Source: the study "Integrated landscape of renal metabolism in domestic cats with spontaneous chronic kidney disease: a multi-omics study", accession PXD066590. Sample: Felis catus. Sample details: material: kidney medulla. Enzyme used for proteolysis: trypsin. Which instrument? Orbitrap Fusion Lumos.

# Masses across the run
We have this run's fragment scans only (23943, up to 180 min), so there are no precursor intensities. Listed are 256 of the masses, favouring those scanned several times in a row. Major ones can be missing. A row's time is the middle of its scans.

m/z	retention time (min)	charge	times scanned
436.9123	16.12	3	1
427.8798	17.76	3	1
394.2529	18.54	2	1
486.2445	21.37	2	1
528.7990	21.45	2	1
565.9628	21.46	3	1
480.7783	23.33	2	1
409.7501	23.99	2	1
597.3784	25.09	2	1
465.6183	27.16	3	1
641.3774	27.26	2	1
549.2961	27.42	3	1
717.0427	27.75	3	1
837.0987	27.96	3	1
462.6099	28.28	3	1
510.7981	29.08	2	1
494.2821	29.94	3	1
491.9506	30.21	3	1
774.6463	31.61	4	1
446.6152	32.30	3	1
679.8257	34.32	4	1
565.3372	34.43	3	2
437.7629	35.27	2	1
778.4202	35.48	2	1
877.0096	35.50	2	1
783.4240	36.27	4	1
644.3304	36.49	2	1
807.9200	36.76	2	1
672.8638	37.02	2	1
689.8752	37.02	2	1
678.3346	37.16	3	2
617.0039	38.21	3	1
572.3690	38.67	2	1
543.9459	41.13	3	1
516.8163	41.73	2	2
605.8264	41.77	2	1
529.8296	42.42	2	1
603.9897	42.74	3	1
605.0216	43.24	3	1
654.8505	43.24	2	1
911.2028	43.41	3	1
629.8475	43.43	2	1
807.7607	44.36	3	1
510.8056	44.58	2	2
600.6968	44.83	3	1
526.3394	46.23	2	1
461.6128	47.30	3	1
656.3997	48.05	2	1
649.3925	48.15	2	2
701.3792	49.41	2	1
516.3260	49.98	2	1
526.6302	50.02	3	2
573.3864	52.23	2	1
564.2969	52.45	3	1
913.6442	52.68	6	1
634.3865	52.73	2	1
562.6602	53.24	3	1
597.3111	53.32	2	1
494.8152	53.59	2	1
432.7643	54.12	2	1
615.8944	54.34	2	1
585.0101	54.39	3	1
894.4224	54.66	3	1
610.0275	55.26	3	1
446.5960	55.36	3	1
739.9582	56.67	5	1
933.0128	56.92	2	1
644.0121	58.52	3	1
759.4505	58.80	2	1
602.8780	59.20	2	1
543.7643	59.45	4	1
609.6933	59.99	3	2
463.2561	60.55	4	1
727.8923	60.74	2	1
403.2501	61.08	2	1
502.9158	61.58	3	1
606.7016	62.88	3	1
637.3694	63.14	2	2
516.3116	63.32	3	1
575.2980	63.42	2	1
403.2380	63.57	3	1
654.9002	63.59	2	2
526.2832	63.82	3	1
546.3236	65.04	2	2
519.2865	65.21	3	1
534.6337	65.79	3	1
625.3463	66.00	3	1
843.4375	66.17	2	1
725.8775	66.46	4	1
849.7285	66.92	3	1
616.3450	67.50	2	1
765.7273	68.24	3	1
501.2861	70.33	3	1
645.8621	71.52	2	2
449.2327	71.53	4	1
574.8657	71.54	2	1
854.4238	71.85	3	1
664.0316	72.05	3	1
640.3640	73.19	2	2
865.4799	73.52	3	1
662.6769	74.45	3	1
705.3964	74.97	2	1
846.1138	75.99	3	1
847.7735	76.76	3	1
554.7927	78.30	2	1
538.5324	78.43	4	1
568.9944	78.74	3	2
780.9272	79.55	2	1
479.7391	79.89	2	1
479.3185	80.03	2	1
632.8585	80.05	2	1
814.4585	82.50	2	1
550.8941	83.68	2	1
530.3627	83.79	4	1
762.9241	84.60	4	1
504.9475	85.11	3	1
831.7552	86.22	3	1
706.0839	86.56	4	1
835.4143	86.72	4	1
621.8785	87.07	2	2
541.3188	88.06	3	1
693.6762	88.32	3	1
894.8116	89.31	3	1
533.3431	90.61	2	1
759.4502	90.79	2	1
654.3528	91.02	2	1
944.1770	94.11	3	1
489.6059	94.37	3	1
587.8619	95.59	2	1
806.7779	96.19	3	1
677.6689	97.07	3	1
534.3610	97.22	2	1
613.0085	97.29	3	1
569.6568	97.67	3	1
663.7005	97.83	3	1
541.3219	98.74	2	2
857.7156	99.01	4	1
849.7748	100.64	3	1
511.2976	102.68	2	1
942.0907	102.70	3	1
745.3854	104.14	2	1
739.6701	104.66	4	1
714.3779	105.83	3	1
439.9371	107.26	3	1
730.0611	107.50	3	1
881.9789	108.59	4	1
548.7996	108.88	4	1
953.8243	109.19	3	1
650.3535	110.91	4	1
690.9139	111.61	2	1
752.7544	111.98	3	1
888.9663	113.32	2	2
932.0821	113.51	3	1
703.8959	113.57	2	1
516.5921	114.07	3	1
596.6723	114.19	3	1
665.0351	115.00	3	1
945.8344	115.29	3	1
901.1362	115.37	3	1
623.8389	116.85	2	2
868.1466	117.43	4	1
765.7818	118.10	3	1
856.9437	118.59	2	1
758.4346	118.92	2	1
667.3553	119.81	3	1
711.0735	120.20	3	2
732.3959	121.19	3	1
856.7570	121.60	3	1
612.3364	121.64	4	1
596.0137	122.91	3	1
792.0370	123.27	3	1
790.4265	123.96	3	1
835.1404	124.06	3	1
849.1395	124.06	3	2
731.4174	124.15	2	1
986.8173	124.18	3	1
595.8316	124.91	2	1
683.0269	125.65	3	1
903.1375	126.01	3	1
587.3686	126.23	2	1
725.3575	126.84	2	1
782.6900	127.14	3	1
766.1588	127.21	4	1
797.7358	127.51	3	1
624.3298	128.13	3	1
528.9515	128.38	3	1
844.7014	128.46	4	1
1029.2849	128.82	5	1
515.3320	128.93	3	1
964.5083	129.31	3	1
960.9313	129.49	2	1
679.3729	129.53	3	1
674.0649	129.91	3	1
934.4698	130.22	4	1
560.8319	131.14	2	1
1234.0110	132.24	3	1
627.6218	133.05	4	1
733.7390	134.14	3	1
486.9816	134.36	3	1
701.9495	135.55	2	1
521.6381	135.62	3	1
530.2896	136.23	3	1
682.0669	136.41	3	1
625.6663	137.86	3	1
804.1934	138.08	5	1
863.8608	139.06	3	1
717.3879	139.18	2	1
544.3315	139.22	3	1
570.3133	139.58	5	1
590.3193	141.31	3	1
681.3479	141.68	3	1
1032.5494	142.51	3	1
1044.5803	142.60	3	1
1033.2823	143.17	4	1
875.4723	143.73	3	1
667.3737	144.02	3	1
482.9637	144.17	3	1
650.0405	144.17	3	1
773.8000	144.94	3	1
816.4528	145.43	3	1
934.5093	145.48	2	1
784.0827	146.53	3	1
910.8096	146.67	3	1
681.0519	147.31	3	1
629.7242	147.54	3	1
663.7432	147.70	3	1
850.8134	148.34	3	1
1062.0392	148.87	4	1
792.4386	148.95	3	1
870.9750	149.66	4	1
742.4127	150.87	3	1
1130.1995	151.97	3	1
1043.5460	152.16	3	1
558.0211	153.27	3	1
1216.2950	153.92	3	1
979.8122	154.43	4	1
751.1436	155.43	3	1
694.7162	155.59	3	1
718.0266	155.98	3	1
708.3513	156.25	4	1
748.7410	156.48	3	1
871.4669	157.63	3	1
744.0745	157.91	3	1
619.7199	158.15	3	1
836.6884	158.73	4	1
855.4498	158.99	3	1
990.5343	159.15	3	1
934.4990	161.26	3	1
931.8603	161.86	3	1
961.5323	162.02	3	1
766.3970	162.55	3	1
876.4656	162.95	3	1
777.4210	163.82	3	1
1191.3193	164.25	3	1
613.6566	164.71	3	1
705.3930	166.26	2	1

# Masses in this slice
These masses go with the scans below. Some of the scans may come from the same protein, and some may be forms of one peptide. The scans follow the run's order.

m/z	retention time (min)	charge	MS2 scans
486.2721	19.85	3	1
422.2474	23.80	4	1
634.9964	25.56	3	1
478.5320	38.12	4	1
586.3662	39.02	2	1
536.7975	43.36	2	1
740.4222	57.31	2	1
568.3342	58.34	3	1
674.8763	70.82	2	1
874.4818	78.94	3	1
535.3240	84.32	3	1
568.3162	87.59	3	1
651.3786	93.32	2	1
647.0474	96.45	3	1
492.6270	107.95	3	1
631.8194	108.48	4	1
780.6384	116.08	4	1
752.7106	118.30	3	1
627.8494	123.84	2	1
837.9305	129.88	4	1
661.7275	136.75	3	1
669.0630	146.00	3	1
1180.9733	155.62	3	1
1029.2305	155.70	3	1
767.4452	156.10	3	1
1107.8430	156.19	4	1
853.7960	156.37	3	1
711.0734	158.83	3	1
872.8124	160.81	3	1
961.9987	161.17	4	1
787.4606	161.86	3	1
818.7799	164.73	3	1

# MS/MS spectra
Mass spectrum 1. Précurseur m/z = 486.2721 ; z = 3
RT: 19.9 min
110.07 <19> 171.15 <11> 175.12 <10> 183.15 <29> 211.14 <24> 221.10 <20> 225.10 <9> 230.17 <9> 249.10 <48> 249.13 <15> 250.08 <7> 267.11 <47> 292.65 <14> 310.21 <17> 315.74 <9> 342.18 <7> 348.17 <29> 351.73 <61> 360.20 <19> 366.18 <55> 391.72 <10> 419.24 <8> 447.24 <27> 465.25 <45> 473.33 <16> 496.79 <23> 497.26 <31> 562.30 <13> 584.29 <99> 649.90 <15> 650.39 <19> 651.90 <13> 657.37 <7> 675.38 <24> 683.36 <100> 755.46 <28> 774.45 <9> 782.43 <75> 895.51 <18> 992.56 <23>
Annotated peaks: 175.12 y1 +R; 360.20 y3 +NA; 497.26 y4 +H; 249.13 y4 2+; 584.29 y5 +S; 292.65 y5 2+; 683.36 y6 +V; 342.18 y6 2+; 782.43 y7 +V; 391.72 y7 2+; 895.51 y8 +I; 992.56 y9 +P; 496.79 y9 2+; 267.11 b2 +EH; 366.18 b3 +V; 465.25 b4 +V; 562.30 b5 +P; 675.38 b6 +I; 774.45 b7 +V; 249.10 b2-H2O; 348.17 b3-H2O; 447.24 b4-H2O; 657.37 b6-H2O; 183.15 int(PI-CO); 211.14 int(PI); 225.10 int(SH); 310.21 int(VPI); 110.07 imm. H
Proposed sequence: EHVVPIVVSHNAR - secure

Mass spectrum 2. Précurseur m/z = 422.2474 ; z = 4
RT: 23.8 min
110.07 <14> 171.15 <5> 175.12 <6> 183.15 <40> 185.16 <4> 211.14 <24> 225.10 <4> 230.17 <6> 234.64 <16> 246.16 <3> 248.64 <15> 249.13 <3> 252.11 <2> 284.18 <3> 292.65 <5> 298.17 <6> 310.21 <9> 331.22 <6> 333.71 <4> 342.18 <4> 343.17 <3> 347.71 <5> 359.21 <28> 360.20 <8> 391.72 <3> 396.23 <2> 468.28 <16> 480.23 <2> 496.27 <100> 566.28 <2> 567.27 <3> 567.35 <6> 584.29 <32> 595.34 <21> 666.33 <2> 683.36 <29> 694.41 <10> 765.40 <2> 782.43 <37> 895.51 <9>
Relative to scan 1, this peptide measures about 229.17 Da heavier. Recurring here: scan 1's y4 2+, y5, y5 2+, y6, y6 2+, y7, y7 2+ and y8. Shifted by that mass: scan 1's b2 to 496.27, b3 to 595.34, b4 to 694.41.
Annotated peaks: 175.12 y1 +R; 246.16 y2 +A; 360.20 y3 +N; 249.13 y4 2+ +H; 584.29 y5 +S; 292.65 y5 2+; 683.36 y6 +V; 342.18 y6 2+; 782.43 y7 +V; 391.72 y7 2+; 895.51 y8 +I; 359.21 b1 +(+229.16)-E; 496.27 b2 +H; 248.64 b2 2+; 595.34 b3 +V; 298.17 b3 2+; 694.41 b4 +V; 347.71 b4 2+; 396.23 b5 2+ +P; 343.17 y3-NH3; 480.23 y4-NH3; 566.28 y5-H2O; 567.27 y5-NH3; 666.33 y6-NH3; 765.40 y7-NH3; 331.22 a1; 468.28 a2; 567.35 a3; 183.15 int(PI-CO); 211.14 int(PI); 225.10 int(SH); 252.11 int(HN); 310.21 int(VPI); 110.07 imm. H; 230.17 tag ion
Proposed sequence: (+229.16)-EHVVPIVVSHNAR - secure

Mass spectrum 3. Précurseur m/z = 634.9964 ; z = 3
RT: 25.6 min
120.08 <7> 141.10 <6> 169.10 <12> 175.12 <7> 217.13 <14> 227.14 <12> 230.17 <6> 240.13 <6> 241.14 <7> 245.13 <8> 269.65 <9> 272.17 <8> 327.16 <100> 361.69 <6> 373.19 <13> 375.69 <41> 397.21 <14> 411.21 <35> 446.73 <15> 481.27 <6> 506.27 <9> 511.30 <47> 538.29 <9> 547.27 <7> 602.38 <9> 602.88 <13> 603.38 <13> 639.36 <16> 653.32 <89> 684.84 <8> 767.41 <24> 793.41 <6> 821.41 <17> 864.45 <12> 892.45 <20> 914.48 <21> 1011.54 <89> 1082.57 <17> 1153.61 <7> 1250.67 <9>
Annotated peaks: 175.12 y1 +R; 272.17 y2 +P; 511.30 y5 +PAA; 639.36 y6 +Q; 767.41 y7 +Q; 914.48 y8 +F; 1011.54 y9 +P; 506.27 y9 2+; 1082.57 y10 +A; 1153.61 y11 +A; 1250.67 y12 +P; 481.27 b3 +(+229.16)-GGH; 241.14 b3 2+; 538.29 b4 +G; 269.65 b4 2+; 653.32 b5 +D; 327.16 b5 2+; 375.69 b6 2+ +P; 821.41 b7 +A; 411.21 b7 2+; 892.45 b8 +A; 446.73 b8 2+; 793.41 a7; 864.45 a8; 141.10 int(PA-CO); 169.10 int(PA); 217.13 int(PF-CO); 240.13 int(PAA); 245.13 int(PF); 373.19 int(PFQ); 120.08 imm. F; 230.17 tag ion
Proposed sequence: (+229.16)-GGHGDPAAPFQQPAAPR - secure

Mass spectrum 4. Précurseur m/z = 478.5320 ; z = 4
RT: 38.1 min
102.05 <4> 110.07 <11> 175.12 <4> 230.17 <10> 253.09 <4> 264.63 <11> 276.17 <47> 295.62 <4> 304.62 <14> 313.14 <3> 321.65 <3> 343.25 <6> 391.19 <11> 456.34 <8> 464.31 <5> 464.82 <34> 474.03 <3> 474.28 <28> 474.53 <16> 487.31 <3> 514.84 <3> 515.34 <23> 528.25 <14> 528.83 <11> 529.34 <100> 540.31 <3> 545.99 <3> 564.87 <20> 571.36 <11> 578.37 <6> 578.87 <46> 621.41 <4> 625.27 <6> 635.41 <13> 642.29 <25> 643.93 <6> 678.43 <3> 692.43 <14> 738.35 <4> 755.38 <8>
Annotated peaks: 175.12 y1 +R; 276.17 y2 +T; 391.19 y3 +D; 528.25 y4 +H; 264.63 y4 2+; 642.29 y5 +N; 321.65 y5 2+; 755.38 y6 +I; 343.25 b1 +(+229.16)-L; 456.34 b2 +I; 571.36 b3 +D; 464.82 b4 2+ +K(+229.16); 529.34 b5 2+ +E; 578.87 b6 2+ +V; 635.41 b7 2+ +I; 692.43 b8 2+ +N; 545.99 b10 3+ +HD; 625.27 y5-NH3; 313.14 y5-NH3 2+; 738.35 y6-NH3; 474.03 precursor-H2O 4+; 474.28 precursor-NH3 4+; 253.09 int(HD); 487.31 int(K(+229.16)E); 102.05 imm. E; 110.07 imm. H; 230.17 tag ion; 474.53 precursor-NH3 4+ isotope
Proposed sequence: (+229.16)-LIDK(+229.16)EVINHDTR - secure

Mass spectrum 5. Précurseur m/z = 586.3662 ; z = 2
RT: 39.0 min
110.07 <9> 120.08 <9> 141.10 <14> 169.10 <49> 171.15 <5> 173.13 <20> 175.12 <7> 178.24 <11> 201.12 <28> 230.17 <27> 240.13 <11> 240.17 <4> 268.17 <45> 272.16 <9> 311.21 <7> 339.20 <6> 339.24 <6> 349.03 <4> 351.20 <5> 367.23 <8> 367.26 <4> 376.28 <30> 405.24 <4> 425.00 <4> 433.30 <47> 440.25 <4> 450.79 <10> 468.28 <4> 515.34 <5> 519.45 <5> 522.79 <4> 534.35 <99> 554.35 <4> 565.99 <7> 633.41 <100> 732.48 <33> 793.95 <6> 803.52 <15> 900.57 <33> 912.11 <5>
Annotated peaks: 376.28 y1 +K(+229.16); 433.30 y2 +G; 534.35 y3 +T; 633.41 y4 +V; 732.48 y5 +V; 803.52 y6 +A; 900.57 y7 +P; 450.79 y7 2+; 201.12 b2 +SL; 272.16 b3 +A; 440.25 b5 +PA; 351.20 b4-H2O; 173.13 a2; 141.10 int(AP-CO); 169.10 int(AP); 240.13 int(APA); 268.17 int(PAV); 339.20 int(APAV); 367.23 int(PAVV); 468.28 int(PAVVT); 230.17 tag ion
Proposed sequence: SLAPAVVTGK(+229.16) - secure

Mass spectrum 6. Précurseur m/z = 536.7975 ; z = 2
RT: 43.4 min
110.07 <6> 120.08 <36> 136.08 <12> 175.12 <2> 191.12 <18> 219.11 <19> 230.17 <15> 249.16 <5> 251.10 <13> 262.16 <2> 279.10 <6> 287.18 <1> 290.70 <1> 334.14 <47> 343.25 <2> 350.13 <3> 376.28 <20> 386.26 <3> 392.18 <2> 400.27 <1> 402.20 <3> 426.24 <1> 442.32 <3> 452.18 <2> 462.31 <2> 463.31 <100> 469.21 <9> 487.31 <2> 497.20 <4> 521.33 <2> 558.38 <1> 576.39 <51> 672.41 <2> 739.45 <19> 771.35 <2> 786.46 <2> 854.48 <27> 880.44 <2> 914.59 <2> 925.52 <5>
Annotated peaks: 376.28 y1 +K(+229.16); 463.31 y2 +S; 576.39 y3 +I; 739.45 y4 +Y; 854.48 y5 +D; 925.52 y6 +A; 219.11 b2 +FA; 334.14 b3 +D; 497.20 b4 +Y; 558.38 y3-H2O; 191.12 a2; 469.21 a4; 251.10 int(DY-CO); 279.10 int(DY); 350.13 int(ADY); 392.18 int(DYI); 120.08 imm. F; 136.08 imm. Y; 230.17 tag ion
Proposed sequence: FADYISK(+229.16) - secure

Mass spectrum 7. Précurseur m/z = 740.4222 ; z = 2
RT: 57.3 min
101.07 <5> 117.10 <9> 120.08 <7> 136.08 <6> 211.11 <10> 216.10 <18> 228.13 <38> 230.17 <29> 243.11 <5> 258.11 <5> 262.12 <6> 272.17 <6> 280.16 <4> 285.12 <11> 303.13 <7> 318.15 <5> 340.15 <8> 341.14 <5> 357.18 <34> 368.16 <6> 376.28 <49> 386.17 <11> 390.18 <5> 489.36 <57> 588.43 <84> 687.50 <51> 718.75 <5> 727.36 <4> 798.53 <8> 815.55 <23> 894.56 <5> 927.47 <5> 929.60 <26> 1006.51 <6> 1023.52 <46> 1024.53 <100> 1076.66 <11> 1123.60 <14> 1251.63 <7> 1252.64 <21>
Annotated peaks: 376.28 y1 +K(+229.16); 489.36 y2 +L; 588.43 y3 +V; 687.50 y4 +V; 815.55 y5 +Q; 929.60 y6 +N; 1076.66 y7 +F; 216.10 b2 +TN; 303.13 b3 +S; 798.53 y5-NH3; 285.12 b3-H2O; 386.17 b4-H2O; 228.13 int(QV); 243.11 int(NQ); 262.12 int(FN); 390.18 int(FNQ); 101.07 imm. Q; 120.08 imm. F; 230.17 tag ion
Proposed sequence: TNSTFNQVVLK(+229.16) - secure

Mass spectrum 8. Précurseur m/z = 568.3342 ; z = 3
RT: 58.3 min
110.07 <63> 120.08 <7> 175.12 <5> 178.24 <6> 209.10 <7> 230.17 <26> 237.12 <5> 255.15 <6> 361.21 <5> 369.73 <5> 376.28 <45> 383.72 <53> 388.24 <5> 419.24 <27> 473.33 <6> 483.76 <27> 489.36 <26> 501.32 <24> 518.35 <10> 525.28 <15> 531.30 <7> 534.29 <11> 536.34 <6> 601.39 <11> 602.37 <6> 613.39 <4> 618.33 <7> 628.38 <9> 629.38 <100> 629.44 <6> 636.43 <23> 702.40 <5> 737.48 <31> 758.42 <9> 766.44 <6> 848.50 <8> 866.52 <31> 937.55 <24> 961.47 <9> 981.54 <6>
Annotated peaks: 376.28 y1 +K(+229.16); 489.36 y2 +L; 636.43 y3 +F; 737.48 y4 +T; 866.52 y5 +E; 937.55 y6 +A; 388.24 b2 +(+229.16)-GT; 501.32 b3 +L; 629.38 b4 +Q; 766.44 b5 +H; 383.72 b5 2+; 419.24 b6 2+ +A; 483.76 b7 2+ +E; 534.29 b8 2+ +T; 848.50 y5-H2O; 525.28 b8-H2O 2+; 473.33 a3; 601.39 a4; 209.10 int(HA); 110.07 imm. H; 120.08 imm. F; 230.17 tag ion
Proposed sequence: (+229.16)-GTLQHAETFLK(+229.16) - secure

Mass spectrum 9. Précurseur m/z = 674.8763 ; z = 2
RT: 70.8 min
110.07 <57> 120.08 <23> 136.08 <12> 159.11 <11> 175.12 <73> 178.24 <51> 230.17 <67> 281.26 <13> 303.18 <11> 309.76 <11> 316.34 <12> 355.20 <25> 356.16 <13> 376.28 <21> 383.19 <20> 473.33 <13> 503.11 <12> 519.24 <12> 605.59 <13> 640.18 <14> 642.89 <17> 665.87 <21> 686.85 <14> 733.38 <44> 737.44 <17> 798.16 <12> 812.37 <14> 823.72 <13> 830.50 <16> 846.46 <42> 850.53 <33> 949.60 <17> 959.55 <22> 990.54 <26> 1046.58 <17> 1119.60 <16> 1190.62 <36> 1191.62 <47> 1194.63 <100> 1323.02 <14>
Annotated peaks: 175.12 y1 +R; 303.18 y2 +Q; 830.50 y7; 990.54 y8 +C(+57.02); 519.24 b2 +(+229.16)-EC(+57.02); 733.38 b4 +LT; 846.46 b5 +L; 959.55 b6 +L; 1046.58 b7 +S; 665.87 precursor-H2O 2+; 230.17 tag ion
Proposed sequence: (+229.16)-EC(+57.02)LTLLSQR - secure

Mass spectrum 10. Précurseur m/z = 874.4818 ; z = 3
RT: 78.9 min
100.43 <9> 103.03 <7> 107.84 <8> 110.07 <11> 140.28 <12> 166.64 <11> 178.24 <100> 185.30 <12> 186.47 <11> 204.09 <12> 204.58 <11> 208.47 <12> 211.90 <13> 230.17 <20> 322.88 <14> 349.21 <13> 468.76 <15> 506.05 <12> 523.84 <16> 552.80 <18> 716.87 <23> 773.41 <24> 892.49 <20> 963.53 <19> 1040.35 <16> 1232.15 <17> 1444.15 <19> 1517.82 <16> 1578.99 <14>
Annotated peaks: 892.49 y9; 963.53 y10 +A; 552.80 b6 2+; 716.87 b10 2+; 773.41 b11 2+ +L; 230.17 tag ion
Proposed sequence: (+229.16)-DSGEK(+229.16)EPSSGLLAPQGPLGAPR - uncertain

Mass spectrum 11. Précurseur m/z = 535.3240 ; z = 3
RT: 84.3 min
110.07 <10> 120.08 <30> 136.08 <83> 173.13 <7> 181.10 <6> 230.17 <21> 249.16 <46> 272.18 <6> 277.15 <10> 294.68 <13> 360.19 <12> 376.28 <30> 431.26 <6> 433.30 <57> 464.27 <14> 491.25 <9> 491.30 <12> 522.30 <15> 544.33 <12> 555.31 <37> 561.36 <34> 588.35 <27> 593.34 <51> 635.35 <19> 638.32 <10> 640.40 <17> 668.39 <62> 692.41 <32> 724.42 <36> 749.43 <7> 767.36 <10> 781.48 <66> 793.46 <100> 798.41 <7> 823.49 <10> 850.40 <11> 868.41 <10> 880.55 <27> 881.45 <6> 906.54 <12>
Annotated peaks: 376.28 y1 +K(+229.16); 433.30 y2 +G; 561.36 y3 +Q; 724.42 y4 +Y; 823.49 y5 +V; 555.31 b4; 668.39 b5 +L; 781.48 b6 +L; 880.55 b7 +V; 544.33 y3-NH3; 640.40 a5; 136.08 imm. Y; 230.17 tag ion
Proposed sequence: (+229.16)-GPNGLLVYQGK(+229.16) - secure

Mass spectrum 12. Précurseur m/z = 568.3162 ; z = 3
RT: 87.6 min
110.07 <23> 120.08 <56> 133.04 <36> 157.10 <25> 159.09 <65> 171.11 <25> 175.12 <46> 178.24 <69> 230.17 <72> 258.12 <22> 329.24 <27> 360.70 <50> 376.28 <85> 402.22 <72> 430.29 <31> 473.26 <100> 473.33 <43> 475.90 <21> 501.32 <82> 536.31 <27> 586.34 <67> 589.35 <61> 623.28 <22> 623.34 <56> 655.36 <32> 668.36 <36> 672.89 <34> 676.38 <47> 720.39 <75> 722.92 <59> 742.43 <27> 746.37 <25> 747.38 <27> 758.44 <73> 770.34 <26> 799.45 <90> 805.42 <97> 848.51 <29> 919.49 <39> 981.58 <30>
Annotated peaks: 175.12 y1 +R; 589.35 y5; 676.38 y6 +S; 805.42 y7 +E; 430.29 b2 +(+229.16)-SL; 501.32 b3 +A; 742.43 b6 +PSG; 799.45 b7 +G; 473.33 a3; 120.08 imm. F; 230.17 tag ion
Proposed sequence: (+229.16)-SLAPSGGVESPAVFR - secure

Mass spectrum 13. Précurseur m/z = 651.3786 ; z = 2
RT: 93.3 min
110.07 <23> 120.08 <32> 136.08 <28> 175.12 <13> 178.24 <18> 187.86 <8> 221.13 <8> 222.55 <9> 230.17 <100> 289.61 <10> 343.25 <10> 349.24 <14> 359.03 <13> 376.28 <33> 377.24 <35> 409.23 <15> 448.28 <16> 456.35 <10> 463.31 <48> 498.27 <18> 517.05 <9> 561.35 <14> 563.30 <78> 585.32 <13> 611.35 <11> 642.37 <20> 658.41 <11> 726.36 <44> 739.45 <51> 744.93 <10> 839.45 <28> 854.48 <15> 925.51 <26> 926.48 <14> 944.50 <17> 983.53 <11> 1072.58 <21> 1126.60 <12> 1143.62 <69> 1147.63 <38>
Relative to scan 6, this peptide measures about 229.16 Da heavier. Recurring here: that scan's y1, y2, y4, y5 and y6. Moved by the same mass: that scan's b2 to 448.28, b3 to 563.30, b4 to 726.36.
Annotated peaks: 376.28 y1 +K(+229.16); 463.31 y2 +S; 739.45 y4 +YI; 854.48 y5 +D; 925.51 y6 +A; 377.24 b1 +(+229.16)-F; 448.28 b2 +A; 563.30 b3 +D; 726.36 b4 +Y; 839.45 b5 +I; 926.48 b6 +S; 349.24 a1; 642.37 precursor-H2O 2+; 120.08 imm. F; 136.08 imm. Y; 230.17 tag ion
Proposed sequence: (+229.16)-FADYISK(+229.16) - secure

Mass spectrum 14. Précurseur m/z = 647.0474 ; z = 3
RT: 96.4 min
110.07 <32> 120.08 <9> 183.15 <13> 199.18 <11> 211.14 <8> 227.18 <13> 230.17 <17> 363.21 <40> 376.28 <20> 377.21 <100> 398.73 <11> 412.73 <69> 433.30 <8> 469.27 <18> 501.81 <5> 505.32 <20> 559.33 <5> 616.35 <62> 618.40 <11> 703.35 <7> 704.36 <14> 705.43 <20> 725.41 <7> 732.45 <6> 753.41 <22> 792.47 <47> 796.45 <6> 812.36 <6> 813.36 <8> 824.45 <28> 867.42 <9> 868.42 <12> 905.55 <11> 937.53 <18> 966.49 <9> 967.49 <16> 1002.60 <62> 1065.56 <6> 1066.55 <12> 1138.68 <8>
Annotated peaks: 376.28 y1 +K(+229.16); 505.32 y2 +E; 618.40 y3 +L; 705.43 y4 +S; 792.47 y5 +S; 905.55 y6 +L; 1002.60 y7 +P; 501.81 y7 2+; 559.33 b3 +(+229.16)-ESL; 616.35 b4 +G; 753.41 b5 +H; 377.21 b5 2+; 824.45 b6 +A; 412.73 b6 2+; 937.53 b7 +L; 469.27 b7 2+; 725.41 a5; 796.45 a6; 183.15 int(LP-CO); 211.14 int(LP); 110.07 imm. H; 230.17 tag ion
Proposed sequence: (+229.16)-ESLGHALPLSSLEK(+229.16) - secure

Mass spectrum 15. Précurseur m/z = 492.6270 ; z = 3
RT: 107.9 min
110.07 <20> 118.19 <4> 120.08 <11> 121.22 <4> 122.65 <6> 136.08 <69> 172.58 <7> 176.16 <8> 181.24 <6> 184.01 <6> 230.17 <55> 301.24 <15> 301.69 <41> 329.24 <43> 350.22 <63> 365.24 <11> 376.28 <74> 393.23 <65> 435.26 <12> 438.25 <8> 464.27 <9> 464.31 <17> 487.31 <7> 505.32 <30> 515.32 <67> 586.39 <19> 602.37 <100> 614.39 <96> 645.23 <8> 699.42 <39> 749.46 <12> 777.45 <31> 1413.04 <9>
Annotated peaks: no ion series assigned
Proposed sequence: none found

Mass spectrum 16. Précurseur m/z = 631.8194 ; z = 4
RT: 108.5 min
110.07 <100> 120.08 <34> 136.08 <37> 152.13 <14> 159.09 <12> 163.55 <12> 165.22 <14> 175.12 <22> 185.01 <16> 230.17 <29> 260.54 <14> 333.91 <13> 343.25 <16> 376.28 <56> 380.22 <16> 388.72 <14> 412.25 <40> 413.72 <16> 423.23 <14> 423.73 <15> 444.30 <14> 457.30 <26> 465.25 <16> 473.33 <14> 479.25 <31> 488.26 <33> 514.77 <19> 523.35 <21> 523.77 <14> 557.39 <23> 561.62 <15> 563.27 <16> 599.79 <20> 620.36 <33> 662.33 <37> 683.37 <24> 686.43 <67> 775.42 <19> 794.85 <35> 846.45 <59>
Annotated peaks: 376.28 y1 +K(+229.16); 523.35 y2 +F; 683.37 y3 +C(+57.02); 794.85 y10 2+; 343.25 b1 +(+229.16)-I; 444.30 b2 +T; 557.39 b3 +L; 686.43 b4 +E; 412.25 b5 2+ +H; 110.07 imm. H; 120.08 imm. F; 136.08 imm. Y; 230.17 tag ion
Proposed sequence: (+229.16)-ITLEHLGIC(+57.02)C(+57.02)HDYC(+57.02)FK(+229.16) - secure

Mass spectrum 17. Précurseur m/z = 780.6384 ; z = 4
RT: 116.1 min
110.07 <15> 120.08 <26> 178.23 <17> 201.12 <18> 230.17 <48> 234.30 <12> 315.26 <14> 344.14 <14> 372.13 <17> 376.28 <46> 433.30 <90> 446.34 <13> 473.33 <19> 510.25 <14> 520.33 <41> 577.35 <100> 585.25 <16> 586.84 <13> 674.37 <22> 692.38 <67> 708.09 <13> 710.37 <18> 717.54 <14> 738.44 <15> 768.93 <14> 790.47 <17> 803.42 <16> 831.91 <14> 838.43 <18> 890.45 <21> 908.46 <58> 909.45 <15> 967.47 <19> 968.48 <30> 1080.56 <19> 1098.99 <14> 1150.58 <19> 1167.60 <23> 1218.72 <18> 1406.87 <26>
Annotated peaks: 376.28 y1 +K(+229.16); 433.30 y2 +G; 520.33 y3 +S; 577.35 y4 +G; 692.38 y5 +D; 908.46 y7 +SE; 510.25 b4; 710.37 b6 +TV; 838.43 b7 +Q; 967.47 b8 +E; 1080.56 b9 +L; 674.37 y5-H2O; 803.42 y6-H2O; 890.45 y7-H2O; 968.48 y16-NH3 2+; 201.12 int(TV); 372.13 int(PNC(+57.02)); 585.25 int(PNC(+57.02)NV); 110.07 imm. H; 120.08 imm. F; 230.17 tag ion
Proposed sequence: IMHQTVQELSPNC(+57.02)NVSFLLSEDGSGK(+229.16) - probable

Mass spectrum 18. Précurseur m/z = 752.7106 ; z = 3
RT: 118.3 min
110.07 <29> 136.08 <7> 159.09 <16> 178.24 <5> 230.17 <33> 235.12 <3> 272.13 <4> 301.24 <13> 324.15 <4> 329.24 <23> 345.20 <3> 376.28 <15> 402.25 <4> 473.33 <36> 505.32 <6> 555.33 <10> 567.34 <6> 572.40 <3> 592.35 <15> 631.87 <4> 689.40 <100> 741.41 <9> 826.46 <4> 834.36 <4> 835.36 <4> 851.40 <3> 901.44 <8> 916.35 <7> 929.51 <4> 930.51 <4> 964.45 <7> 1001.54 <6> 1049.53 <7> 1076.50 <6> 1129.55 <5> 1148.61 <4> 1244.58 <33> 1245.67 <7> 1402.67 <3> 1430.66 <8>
Annotated peaks: 376.28 y1 +K(+229.16); 505.32 y2 +E; 592.35 y3 +S; 689.40 y4 +P; 345.20 y4 2+; 826.46 y5 +H; 851.40 y11 2+; 964.45 y13 2+ +PE; 329.24 b1 +(+229.16)-V; 555.33 b3 +PE; 741.41 b4 +W; 901.44 b5 +C(+57.02); 1129.55 b7 +LD; 1244.58 b8 +D; 1430.66 b9 +W; 301.24 a1; 1402.67 a9; 235.12 int(HP); 324.15 int(WH); 110.07 imm. H; 159.09 imm. W; 230.17 tag ion
Proposed sequence: (+229.16)-VPEWC(+57.02)LDDWHPSEK(+229.16) - secure

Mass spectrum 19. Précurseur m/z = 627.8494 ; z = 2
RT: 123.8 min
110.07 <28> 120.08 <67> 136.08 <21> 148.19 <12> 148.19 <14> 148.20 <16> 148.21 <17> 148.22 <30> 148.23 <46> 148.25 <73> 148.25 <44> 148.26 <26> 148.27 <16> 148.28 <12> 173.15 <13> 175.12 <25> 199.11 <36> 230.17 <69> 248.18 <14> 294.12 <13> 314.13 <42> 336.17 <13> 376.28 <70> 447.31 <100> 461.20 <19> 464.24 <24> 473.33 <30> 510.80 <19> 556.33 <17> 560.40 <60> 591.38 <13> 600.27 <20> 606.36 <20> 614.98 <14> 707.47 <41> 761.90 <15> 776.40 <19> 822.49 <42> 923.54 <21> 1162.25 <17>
Annotated peaks: no ion series assigned
Proposed sequence: unidentified

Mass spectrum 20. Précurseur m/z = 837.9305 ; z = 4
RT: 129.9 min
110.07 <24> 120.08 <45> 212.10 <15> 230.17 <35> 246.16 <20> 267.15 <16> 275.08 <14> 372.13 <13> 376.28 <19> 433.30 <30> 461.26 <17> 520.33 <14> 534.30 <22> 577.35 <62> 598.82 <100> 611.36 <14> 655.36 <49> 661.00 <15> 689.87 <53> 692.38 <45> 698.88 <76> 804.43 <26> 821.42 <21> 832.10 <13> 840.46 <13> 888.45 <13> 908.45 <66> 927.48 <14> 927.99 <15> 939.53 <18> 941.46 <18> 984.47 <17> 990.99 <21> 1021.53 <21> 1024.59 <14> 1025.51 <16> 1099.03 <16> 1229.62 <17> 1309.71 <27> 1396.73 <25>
Against scan 17, the neutral mass is about 229.17 Da heavier. Recurring here: scan 17's y1, y2, y3, y4, y5 and y7. Shifted by that mass: that scan's b6 to 939.53, b9 to 1309.71.
Annotated peaks: 376.28 y1 +K(+229.16); 433.30 y2 +G; 520.33 y3 +S; 577.35 y4 +G; 692.38 y5 +D; 821.42 y6 +E; 908.45 y7 +S; 1021.53 y8 +L; 611.36 b3 +(+229.16)-IMH; 840.46 b5 +QT; 939.53 b6 +V; 534.30 b7 2+ +Q; 598.82 b8 2+ +E; 1309.71 b9 +L; 655.36 b9 2+; 1396.73 b10 +S; 698.88 b10 2+; 804.43 b12 2+ +PN; 941.46 b14 2+ +C(+57.02)N; 990.99 b15 2+ +V; 461.26 b6-H2O 2+; 689.87 b10-H2O 2+; 1025.51 b16-H2O 2+; 212.10 int(PN); 275.08 int(NC(+57.02)); 372.13 int(PNC(+57.02)); 110.07 imm. H; 120.08 imm. F; 230.17 tag ion
Proposed sequence: (+229.16)-IMHQTVQELSPNC(+57.02)NVSFLLSEDGSGK(+229.16) - secure

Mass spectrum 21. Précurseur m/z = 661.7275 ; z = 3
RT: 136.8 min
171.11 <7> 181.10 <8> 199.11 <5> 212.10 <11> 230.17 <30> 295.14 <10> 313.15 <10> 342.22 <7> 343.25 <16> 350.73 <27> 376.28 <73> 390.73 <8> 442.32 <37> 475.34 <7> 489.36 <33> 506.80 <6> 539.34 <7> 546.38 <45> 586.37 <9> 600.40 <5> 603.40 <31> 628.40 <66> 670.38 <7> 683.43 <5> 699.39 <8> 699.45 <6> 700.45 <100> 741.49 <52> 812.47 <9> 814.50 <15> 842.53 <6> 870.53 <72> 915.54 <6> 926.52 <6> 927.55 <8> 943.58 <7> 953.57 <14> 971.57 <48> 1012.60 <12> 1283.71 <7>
Annotated peaks: 376.28 y1 +K(+229.16); 489.36 y2 +L; 603.40 y3 +N; 700.45 y4 +P; 350.73 y4 2+; 814.50 y5 +N; 915.54 y6 +T; 1012.60 y7 +P; 506.80 y7 2+; 343.25 b1 +(+229.16)-L; 442.32 b2 +V; 628.40 b3 +W; 741.49 b4 +I; 870.53 b5 +E; 971.57 b6 +T; 1283.71 b9 +PTN; 586.37 y3-NH3; 683.43 y4-NH3; 342.22 y4-NH3 2+; 953.57 b6-H2O; 600.40 a3; 842.53 a5; 943.58 a6; 171.11 int(TP-CO); 181.10 int(TP-H2O); 199.11 int(TP); 212.10 int(NP); 295.14 int(PTN-H2O); 313.15 int(PTN); 230.17 tag ion
Proposed sequence: (+229.16)-LVWIETPTNPNLK(+229.16) - secure

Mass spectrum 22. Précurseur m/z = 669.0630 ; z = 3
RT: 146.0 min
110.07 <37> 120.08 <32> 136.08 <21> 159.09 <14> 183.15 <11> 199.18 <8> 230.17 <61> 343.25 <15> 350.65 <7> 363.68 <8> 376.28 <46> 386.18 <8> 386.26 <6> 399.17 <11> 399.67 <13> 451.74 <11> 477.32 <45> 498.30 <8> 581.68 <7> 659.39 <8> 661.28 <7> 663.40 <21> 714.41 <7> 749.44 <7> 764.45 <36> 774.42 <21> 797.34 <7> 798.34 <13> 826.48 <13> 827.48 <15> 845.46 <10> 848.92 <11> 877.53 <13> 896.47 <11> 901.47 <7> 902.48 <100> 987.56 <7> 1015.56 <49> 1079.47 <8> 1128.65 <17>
Annotated peaks: 376.28 y1 +K(+229.16); 477.32 y2 +T; 663.40 y3 +W; 764.45 y4 +T; 877.53 y5 +I; 659.39 b4; 774.42 b5 +D; 845.46 b6 +A; 902.48 b7 +G; 1015.56 b8 +I; 1128.65 b9 +L; 987.56 a8; 159.09 imm. W; 230.17 tag ion
Proposed sequence: (+229.16)-QTSLDAGILITWTK(+229.16) - secure

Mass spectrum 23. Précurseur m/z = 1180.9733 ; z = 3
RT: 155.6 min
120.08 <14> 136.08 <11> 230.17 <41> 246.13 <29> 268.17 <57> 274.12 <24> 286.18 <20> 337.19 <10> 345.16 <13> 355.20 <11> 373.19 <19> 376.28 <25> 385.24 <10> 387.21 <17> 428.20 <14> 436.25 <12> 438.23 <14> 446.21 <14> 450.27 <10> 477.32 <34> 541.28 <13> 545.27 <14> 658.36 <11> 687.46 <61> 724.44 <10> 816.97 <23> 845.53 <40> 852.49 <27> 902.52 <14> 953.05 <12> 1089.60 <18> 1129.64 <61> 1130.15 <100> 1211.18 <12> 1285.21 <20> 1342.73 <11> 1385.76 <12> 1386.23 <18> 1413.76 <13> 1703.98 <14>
Annotated peaks: 376.28 y1 +K(+229.16); 477.32 y2 +T; 687.46 y4 +PI; 845.53 y6 +GT; 1089.60 y8 +ED; 816.97 y10 2+ +WK(+229.16); 1703.98 y11 +A; 852.49 y11 2+; 1129.64 y17 2+; 1211.18 y18 2+ +Y; 286.18 b3 +ATL; 385.24 b4 +V; 545.27 b5 +C(+57.02); 658.36 b6 +L; 268.17 b3-H2O; 246.13 int(C(+57.02)L-CO); 274.12 int(C(+57.02)L); 355.20 int(PSGL); 373.19 int(LVC(+57.02)); 387.21 int(C(+57.02)LI); 120.08 imm. F; 136.08 imm. Y; 230.17 tag ion; 1130.15 y17 2+ isotope
Proposed sequence: ATLVC(+57.02)LISDFYPSGLTVAWK(+229.16)EDGTPITK(+229.16) - secure

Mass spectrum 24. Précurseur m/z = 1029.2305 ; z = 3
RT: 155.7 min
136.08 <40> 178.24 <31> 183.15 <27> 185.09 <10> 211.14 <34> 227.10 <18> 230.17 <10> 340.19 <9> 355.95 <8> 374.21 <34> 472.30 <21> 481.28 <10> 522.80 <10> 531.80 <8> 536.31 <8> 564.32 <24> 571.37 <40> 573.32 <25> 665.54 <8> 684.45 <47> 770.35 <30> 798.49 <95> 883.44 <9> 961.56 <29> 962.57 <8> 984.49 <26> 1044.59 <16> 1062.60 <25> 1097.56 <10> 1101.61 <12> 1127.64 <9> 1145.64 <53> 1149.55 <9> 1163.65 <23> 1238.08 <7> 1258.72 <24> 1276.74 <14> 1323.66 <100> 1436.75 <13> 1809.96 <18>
Annotated peaks: 770.35 y7; 883.44 y8 +I; 984.49 y9 +T; 1097.56 y10 +I; 1323.66 y12 +PE; 1436.75 y13 +L; 1809.96 y16 +PIY; 472.30 b2 +(+229.16)-LE; 571.37 b3 +V; 684.45 b4 +L; 798.49 b5 +N; 961.56 b6 +Y; 1062.60 b7 +T; 1163.65 b8 +T; 1276.74 b9 +I; 1044.59 b7-H2O; 1145.64 b8-H2O; 1258.72 b9-H2O; 183.15 int(IP-CO); 211.14 int(IP); 227.10 int(PE); 340.19 int(LPE); 374.21 int(PIY); 136.08 imm. Y; 230.17 tag ion
Proposed sequence: (+229.16)-LEVLNYTTIPIYLPEITIGAHQSDR - secure

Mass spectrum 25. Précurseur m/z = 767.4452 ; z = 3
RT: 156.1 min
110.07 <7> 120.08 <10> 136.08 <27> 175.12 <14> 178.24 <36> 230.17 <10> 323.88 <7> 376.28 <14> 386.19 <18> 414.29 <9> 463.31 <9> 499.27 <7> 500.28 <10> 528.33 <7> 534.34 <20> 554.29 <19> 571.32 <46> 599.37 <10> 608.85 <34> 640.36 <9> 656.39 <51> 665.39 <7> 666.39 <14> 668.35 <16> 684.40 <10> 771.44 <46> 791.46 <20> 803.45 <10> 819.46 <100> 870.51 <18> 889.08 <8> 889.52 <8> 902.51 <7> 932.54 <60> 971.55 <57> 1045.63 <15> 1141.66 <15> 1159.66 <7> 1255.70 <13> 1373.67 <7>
Annotated peaks: 175.12 y1 +R; 571.32 y5; 684.40 y6 +I; 771.44 y7 +S; 870.51 y8 +V; 971.55 y9 +T; 1141.66 y11 +GL; 1255.70 y12 +N; 414.29 b2 +(+229.16)-AL; 528.33 b3 +N; 599.37 b4 +A; 656.39 b5 +G; 819.46 b6 +Y; 932.54 b7 +I; 1045.63 b8 +L; 1159.66 b9 +N; 554.29 y5-NH3; 666.39 y6-H2O; 791.46 a6; 136.08 imm. Y; 230.17 tag ion
Proposed sequence: (+229.16)-ALNAGYILNGLTVSIPGLER - secure

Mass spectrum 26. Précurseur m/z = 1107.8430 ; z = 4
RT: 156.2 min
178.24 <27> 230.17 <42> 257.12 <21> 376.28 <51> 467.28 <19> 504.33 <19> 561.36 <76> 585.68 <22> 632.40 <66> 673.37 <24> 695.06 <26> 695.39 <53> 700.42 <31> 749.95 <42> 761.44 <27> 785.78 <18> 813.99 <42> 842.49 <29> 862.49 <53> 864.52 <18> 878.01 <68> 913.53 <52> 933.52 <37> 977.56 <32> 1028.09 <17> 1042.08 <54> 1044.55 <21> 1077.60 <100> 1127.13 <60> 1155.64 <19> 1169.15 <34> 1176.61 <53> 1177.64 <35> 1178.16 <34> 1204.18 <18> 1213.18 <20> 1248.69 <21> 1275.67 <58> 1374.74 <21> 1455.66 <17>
Annotated peaks: 376.28 y1 +K(+229.16); 504.33 y2 +Q; 561.36 y3 +G; 632.40 y4 +A; 761.44 y5 +E; 862.49 y6 +T; 933.52 y7 +A; 1176.61 y9 +DQ; 1275.67 y10 +V; 1374.74 y11 +V; 673.37 b4; 700.42 b8 2+; 749.95 b9 2+ +V; 813.99 b10 2+ +Q; 842.49 b11 2+ +G; 878.01 b12 2+ +A; 913.53 b13 2+ +A; 977.56 b14 2+ +Q; 1042.08 b15 2+ +E; 1077.60 b16 2+ +A; 1127.13 b17 2+ +V; 1213.18 b19 2+ +TA; 1248.69 b20 2+ +A; 1044.55 y8-NH3; 1169.15 b18-NH3 2+; 1204.18 b19-H2O 2+; 257.12 int(QQ); 230.17 tag ion
Proposed sequence: (+229.16)-SLQDLK(+229.16)QQVQGAAQEAVTAAGSSAQQVVDQATEAGQK(+229.16) - secure

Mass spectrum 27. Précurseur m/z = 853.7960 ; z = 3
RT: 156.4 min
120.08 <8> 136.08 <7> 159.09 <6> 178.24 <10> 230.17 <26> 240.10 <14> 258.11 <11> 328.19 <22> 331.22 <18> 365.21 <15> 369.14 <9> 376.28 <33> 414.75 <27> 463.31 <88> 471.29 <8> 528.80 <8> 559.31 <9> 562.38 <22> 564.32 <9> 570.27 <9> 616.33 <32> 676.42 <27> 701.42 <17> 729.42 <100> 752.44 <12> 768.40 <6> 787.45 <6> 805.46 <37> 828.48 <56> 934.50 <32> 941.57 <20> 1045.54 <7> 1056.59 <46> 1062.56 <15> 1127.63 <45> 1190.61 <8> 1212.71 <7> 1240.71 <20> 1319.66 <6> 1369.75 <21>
Annotated peaks: 376.28 y1 +K(+229.16); 463.31 y2 +S; 562.38 y3 +V; 676.42 y4 +N; 805.46 y5 +E; 934.50 y6 +E; 1062.56 y7 +Q; 1190.61 y8 +Q; 1319.66 y9 +E; 331.22 b1 +(+229.16)-T; 559.31 b3 +PM; 616.33 b4 +G; 729.42 b5 +I; 828.48 b6 +V; 941.57 b7 +L; 1056.59 b8 +D; 1127.63 b9 +A; 1240.71 b10 +L; 1369.75 b11 +E; 787.45 y5-H2O; 1045.54 y7-NH3; 701.42 a5; 1212.71 a10; 240.10 int(EQ-H2O); 258.11 int(EQ); 328.19 int(VLD); 230.17 tag ion
Proposed sequence: (+229.16)-TPMGIVLDALEQQEENVSK(+229.16) - secure

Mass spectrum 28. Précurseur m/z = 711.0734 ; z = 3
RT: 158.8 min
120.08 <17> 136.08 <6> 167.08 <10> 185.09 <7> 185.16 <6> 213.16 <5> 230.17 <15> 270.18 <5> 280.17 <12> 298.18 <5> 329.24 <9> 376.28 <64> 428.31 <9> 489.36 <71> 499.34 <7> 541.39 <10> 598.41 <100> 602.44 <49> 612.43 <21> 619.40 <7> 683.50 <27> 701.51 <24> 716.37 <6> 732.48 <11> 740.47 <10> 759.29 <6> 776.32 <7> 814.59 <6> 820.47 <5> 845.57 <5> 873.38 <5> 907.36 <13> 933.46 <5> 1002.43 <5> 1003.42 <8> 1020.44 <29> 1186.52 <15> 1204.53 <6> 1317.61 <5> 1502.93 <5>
Annotated peaks: 376.28 y1 +K(+229.16); 489.36 y2 +L; 602.44 y3 +L; 701.51 y4 +V; 814.59 y5 +L; 776.32 b7; 907.36 b8 +M; 1020.44 b9 +L; 1204.53 b11 +PS; 1317.61 b12 +I; 683.50 y4-H2O; 499.34 y7-NH3 2+; 759.29 b7-NH3; 1002.43 b9-H2O; 1003.42 b9-NH3; 1186.52 b11-H2O; 167.08 int(PS-H2O); 185.09 int(PS); 185.16 int(LV-CO); 213.16 int(LV); 280.17 int(LPS-H2O); 298.18 int(LPS); 120.08 imm. F; 230.17 tag ion
Proposed sequence: FGAQNEEMLPSILVLLK(+229.16) - secure

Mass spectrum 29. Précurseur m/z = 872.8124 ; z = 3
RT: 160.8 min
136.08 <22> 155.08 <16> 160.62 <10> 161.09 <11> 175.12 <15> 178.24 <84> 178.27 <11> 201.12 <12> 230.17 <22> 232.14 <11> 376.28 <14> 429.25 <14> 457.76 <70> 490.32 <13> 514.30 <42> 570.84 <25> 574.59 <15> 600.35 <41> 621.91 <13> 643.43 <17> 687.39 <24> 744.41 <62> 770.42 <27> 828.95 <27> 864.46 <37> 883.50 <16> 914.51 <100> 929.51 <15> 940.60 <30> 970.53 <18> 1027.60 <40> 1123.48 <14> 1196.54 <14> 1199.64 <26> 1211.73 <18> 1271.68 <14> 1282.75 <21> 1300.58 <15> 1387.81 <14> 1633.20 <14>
Annotated peaks: 175.12 y1 +R; 232.14 y2 +G; 600.35 y6; 687.39 b5; 744.41 b6 +G; 914.51 b8 +IG; 1027.60 b9 +L; 1211.73 b11 +LA; 1282.75 b12 +A; 770.42 y8-CH4SO; 883.50 y9-CH4SO; 970.53 y10-CH4SO; 1199.64 y12-CH4SO; 230.17 tag ion
Proposed sequence: (+229.16)-DLSAAGIGLLAAATQSLSM(+15.99)PASLGR - probable

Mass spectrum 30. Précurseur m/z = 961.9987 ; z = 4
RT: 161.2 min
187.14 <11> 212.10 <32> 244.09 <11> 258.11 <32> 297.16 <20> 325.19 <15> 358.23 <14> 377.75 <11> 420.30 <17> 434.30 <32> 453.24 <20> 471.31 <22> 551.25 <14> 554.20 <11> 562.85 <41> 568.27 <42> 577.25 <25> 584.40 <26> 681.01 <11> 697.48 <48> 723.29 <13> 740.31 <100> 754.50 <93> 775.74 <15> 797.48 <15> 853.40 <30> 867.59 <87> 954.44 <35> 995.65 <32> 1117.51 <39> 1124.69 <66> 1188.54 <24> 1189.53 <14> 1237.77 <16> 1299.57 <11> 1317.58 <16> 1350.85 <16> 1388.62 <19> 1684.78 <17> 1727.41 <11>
Annotated peaks: 577.25 y4; 740.31 y5 +Y; 853.40 y6 +I; 954.44 y7 +T; 1117.51 y8 +Y; 1188.54 y9 +A; 1317.58 y10 +E; 1388.62 y11 +A; 1684.78 y14 +PAQ; 358.23 b1 +(+229.16)-Q; 471.31 b2 +I; 584.40 b3 +L; 697.48 b4 +L; 754.50 b5 +G; 867.59 b6 +I; 995.65 b7 +Q; 1124.69 b8 +E; 1237.77 b9 +L; 1350.85 b10 +L; 723.29 y5-NH3; 1299.57 y10-H2O; 212.10 int(PN); 244.09 int(NE); 258.11 int(QE); 297.16 int(PAQ); 325.19 int(PNI); 453.24 int(PNIQ); 568.27 int(PNIQD)
Proposed sequence: (+229.16)-QILLGIQELLNEPNIQDPAQAEAYTIYC(+57.02)QNR - secure

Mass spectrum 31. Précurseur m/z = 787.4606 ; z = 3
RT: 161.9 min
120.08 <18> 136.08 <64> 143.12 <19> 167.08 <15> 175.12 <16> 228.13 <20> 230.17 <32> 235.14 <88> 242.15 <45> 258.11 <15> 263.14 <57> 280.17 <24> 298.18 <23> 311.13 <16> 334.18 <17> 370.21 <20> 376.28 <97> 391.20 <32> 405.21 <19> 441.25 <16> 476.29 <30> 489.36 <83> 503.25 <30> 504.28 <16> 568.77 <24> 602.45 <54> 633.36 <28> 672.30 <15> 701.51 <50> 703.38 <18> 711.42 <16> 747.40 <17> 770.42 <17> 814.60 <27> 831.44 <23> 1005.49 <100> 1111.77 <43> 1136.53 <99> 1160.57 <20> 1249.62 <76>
Against scan 28, the neutral mass is about 229.16 Da heavier. Recurring here: that scan's y1, y2, y3, y4 and y5. Shifted by that mass: scan 28's b7 to 1005.49, b8 to 1136.53, b9 to 1249.62.
Annotated peaks: 376.28 y1 +K(+229.16); 489.36 y2 +L; 602.45 y3 +L; 701.51 y4 +V; 814.60 y5 +L; 1111.77 y8 +PSI; 633.36 b4; 747.40 b5 +N; 1005.49 b7 +EE; 1136.53 b8 +M; 1249.62 b9 +L; 280.17 int(LPS-H2O); 298.18 int(LPS); 120.08 imm. F; 230.17 tag ion
Proposed sequence: (+229.16)-FGAQNEEMLPSILVLLK(+229.16) - secure

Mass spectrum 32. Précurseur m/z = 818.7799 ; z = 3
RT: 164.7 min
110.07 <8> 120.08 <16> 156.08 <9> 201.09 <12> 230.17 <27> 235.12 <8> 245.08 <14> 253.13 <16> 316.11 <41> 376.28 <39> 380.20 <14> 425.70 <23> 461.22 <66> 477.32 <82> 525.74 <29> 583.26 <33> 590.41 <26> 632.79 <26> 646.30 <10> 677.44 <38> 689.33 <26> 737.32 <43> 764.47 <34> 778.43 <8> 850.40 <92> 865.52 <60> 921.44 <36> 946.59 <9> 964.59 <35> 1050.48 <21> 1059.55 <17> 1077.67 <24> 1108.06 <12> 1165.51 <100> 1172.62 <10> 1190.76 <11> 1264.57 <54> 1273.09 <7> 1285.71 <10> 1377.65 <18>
Annotated peaks: 376.28 y1 +K(+229.16); 477.32 y2 +T; 590.41 y3 +L; 677.44 y4 +S; 764.47 y5 +S; 865.52 y6 +T; 964.59 y7 +V; 1077.67 y8 +I; 1190.76 y9 +I; 737.32 b4; 850.40 b5 +I; 921.44 b6 +A; 1050.48 b7 +E; 1165.51 b8 +D; 1264.57 b9 +V; 1377.65 b10 +I; 201.09 int(AE); 245.08 int(ED); 316.11 int(AED); 230.17 tag ion
Proposed sequence: (+229.16)-EMSC(+57.02)IAEDVIIVTSSLTK(+229.16) - secure

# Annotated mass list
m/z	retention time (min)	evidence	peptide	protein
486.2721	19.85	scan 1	EHVVPIVVSHNAR	CDH16
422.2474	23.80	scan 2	(+229.16)-EHVVPIVVSHNAR	CDH16
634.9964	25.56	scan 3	(+229.16)-GGHGDPAAPFQQPAAPR	ZNF185
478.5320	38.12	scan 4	(+229.16)-LIDK(+229.16)EVINHDTR	CYB5R3
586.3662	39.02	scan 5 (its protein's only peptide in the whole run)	SLAPAVVTGK(+229.16)	AQP2 (rests on one peptide)
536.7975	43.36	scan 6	FADYISK(+229.16)	ARL6IP5
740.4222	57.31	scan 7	TNSTFNQVVLK(+229.16)	RPL18
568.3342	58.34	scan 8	(+229.16)-GTLQHAETFLK(+229.16)	CTH
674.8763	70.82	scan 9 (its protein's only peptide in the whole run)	(+229.16)-EC(+57.02)LTLLSQR	Metaxin-1 (A0ABI7X0A5) (rests on one peptide)
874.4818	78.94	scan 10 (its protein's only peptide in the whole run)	(+229.16)-DSGEK(+229.16)EPSSGLLAPQGPLGAPR (uncertain)	PPP6R1, if the peptide is right (rests on one peptide)
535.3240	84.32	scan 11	(+229.16)-GPNGLLVYQGK(+229.16)	CYB5R3
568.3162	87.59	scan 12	(+229.16)-SLAPSGGVESPAVFR	KANK2
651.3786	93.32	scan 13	(+229.16)-FADYISK(+229.16)	ARL6IP5
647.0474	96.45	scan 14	(+229.16)-ESLGHALPLSSLEK(+229.16)	ACSBG1
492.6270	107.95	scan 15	not assigned	-
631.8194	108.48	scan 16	(+229.16)-ITLEHLGIC(+57.02)C(+57.02)HDYC(+57.02)FK(+229.16)	ZNF185
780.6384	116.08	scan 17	IMHQTVQELSPNC(+57.02)NVSFLLSEDGSGK(+229.16)	HK1
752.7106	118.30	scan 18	(+229.16)-VPEWC(+57.02)LDDWHPSEK(+229.16)	NDUFB9
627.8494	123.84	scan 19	not assigned	-
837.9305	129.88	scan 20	(+229.16)-IMHQTVQELSPNC(+57.02)NVSFLLSEDGSGK(+229.16)	HK1
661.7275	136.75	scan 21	(+229.16)-LVWIETPTNPNLK(+229.16)	CTH
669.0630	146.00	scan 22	(+229.16)-QTSLDAGILITWTK(+229.16)	HK1
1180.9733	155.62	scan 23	ATLVC(+57.02)LISDFYPSGLTVAWK(+229.16)EDGTPITK(+229.16)	Ig lambda variable (A0A291NHA2)
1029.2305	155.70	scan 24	(+229.16)-LEVLNYTTIPIYLPEITIGAHQSDR	NDUFA10
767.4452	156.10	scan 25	(+229.16)-ALNAGYILNGLTVSIPGLER	COPG1
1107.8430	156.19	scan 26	(+229.16)-SLQDLK(+229.16)QQVQGAAQEAVTAAGSSAQQVVDQATEAGQK(+229.16)	ADIRF
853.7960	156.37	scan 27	(+229.16)-TPMGIVLDALEQQEENVSK(+229.16)	ARL6IP5
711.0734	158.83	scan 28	FGAQNEEMLPSILVLLK(+229.16)	COPG1
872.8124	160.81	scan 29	(+229.16)-DLSAAGIGLLAAATQSLSM(+15.99)PASLGR	MATR3
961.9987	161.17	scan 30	(+229.16)-QILLGIQELLNEPNIQDPAQAEAYTIYC(+57.02)QNR	UBC core domain-containing protein (A0ABI7WED8)
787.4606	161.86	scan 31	(+229.16)-FGAQNEEMLPSILVLLK(+229.16)	COPG1
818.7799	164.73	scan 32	(+229.16)-EMSC(+57.02)IAEDVIIVTSSLTK(+229.16)	COPG1

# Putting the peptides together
- Scans 3 and 16: 2 peptides of Zinc finger protein 185 with LIM domain (ZNF185, A0ABI7VS07). These scans cover residues 679-695 and 825-840 of its 872 residues.
- Scans 4 and 11: 2 peptides of NADH-cytochrome b5 reductase (CYB5R3, A0A1W7GKK0). These scans cover residues 24-35 and 121-131 of its 278 residues.
- Scans 6, 13 and 27: 2 peptides of PRA1 family protein (ARL6IP5, A0ABI7W5B2). These scans cover residues 160-185 of its 188 residues.
- Scans 8 and 21: 2 peptides of Cystathionine gamma-lyase (CTH, A0ABI7Y2U1). These scans cover residues 153-165 and 320-330 of its 405 residues.
- Scans 17, 20 and 22: 2 peptides of hexokinase (HK1, A0ABI7Y7U3). These scans cover residues 747-760 and 1013-1038 of its 1056 residues.
- Scans 25, 28, 31 and 32: 3 peptides of Coatomer subunit gamma (COPG1, A0ABI7WWD7). These scans cover residues 94-111, 498-514 and 541-560 of its 874 residues.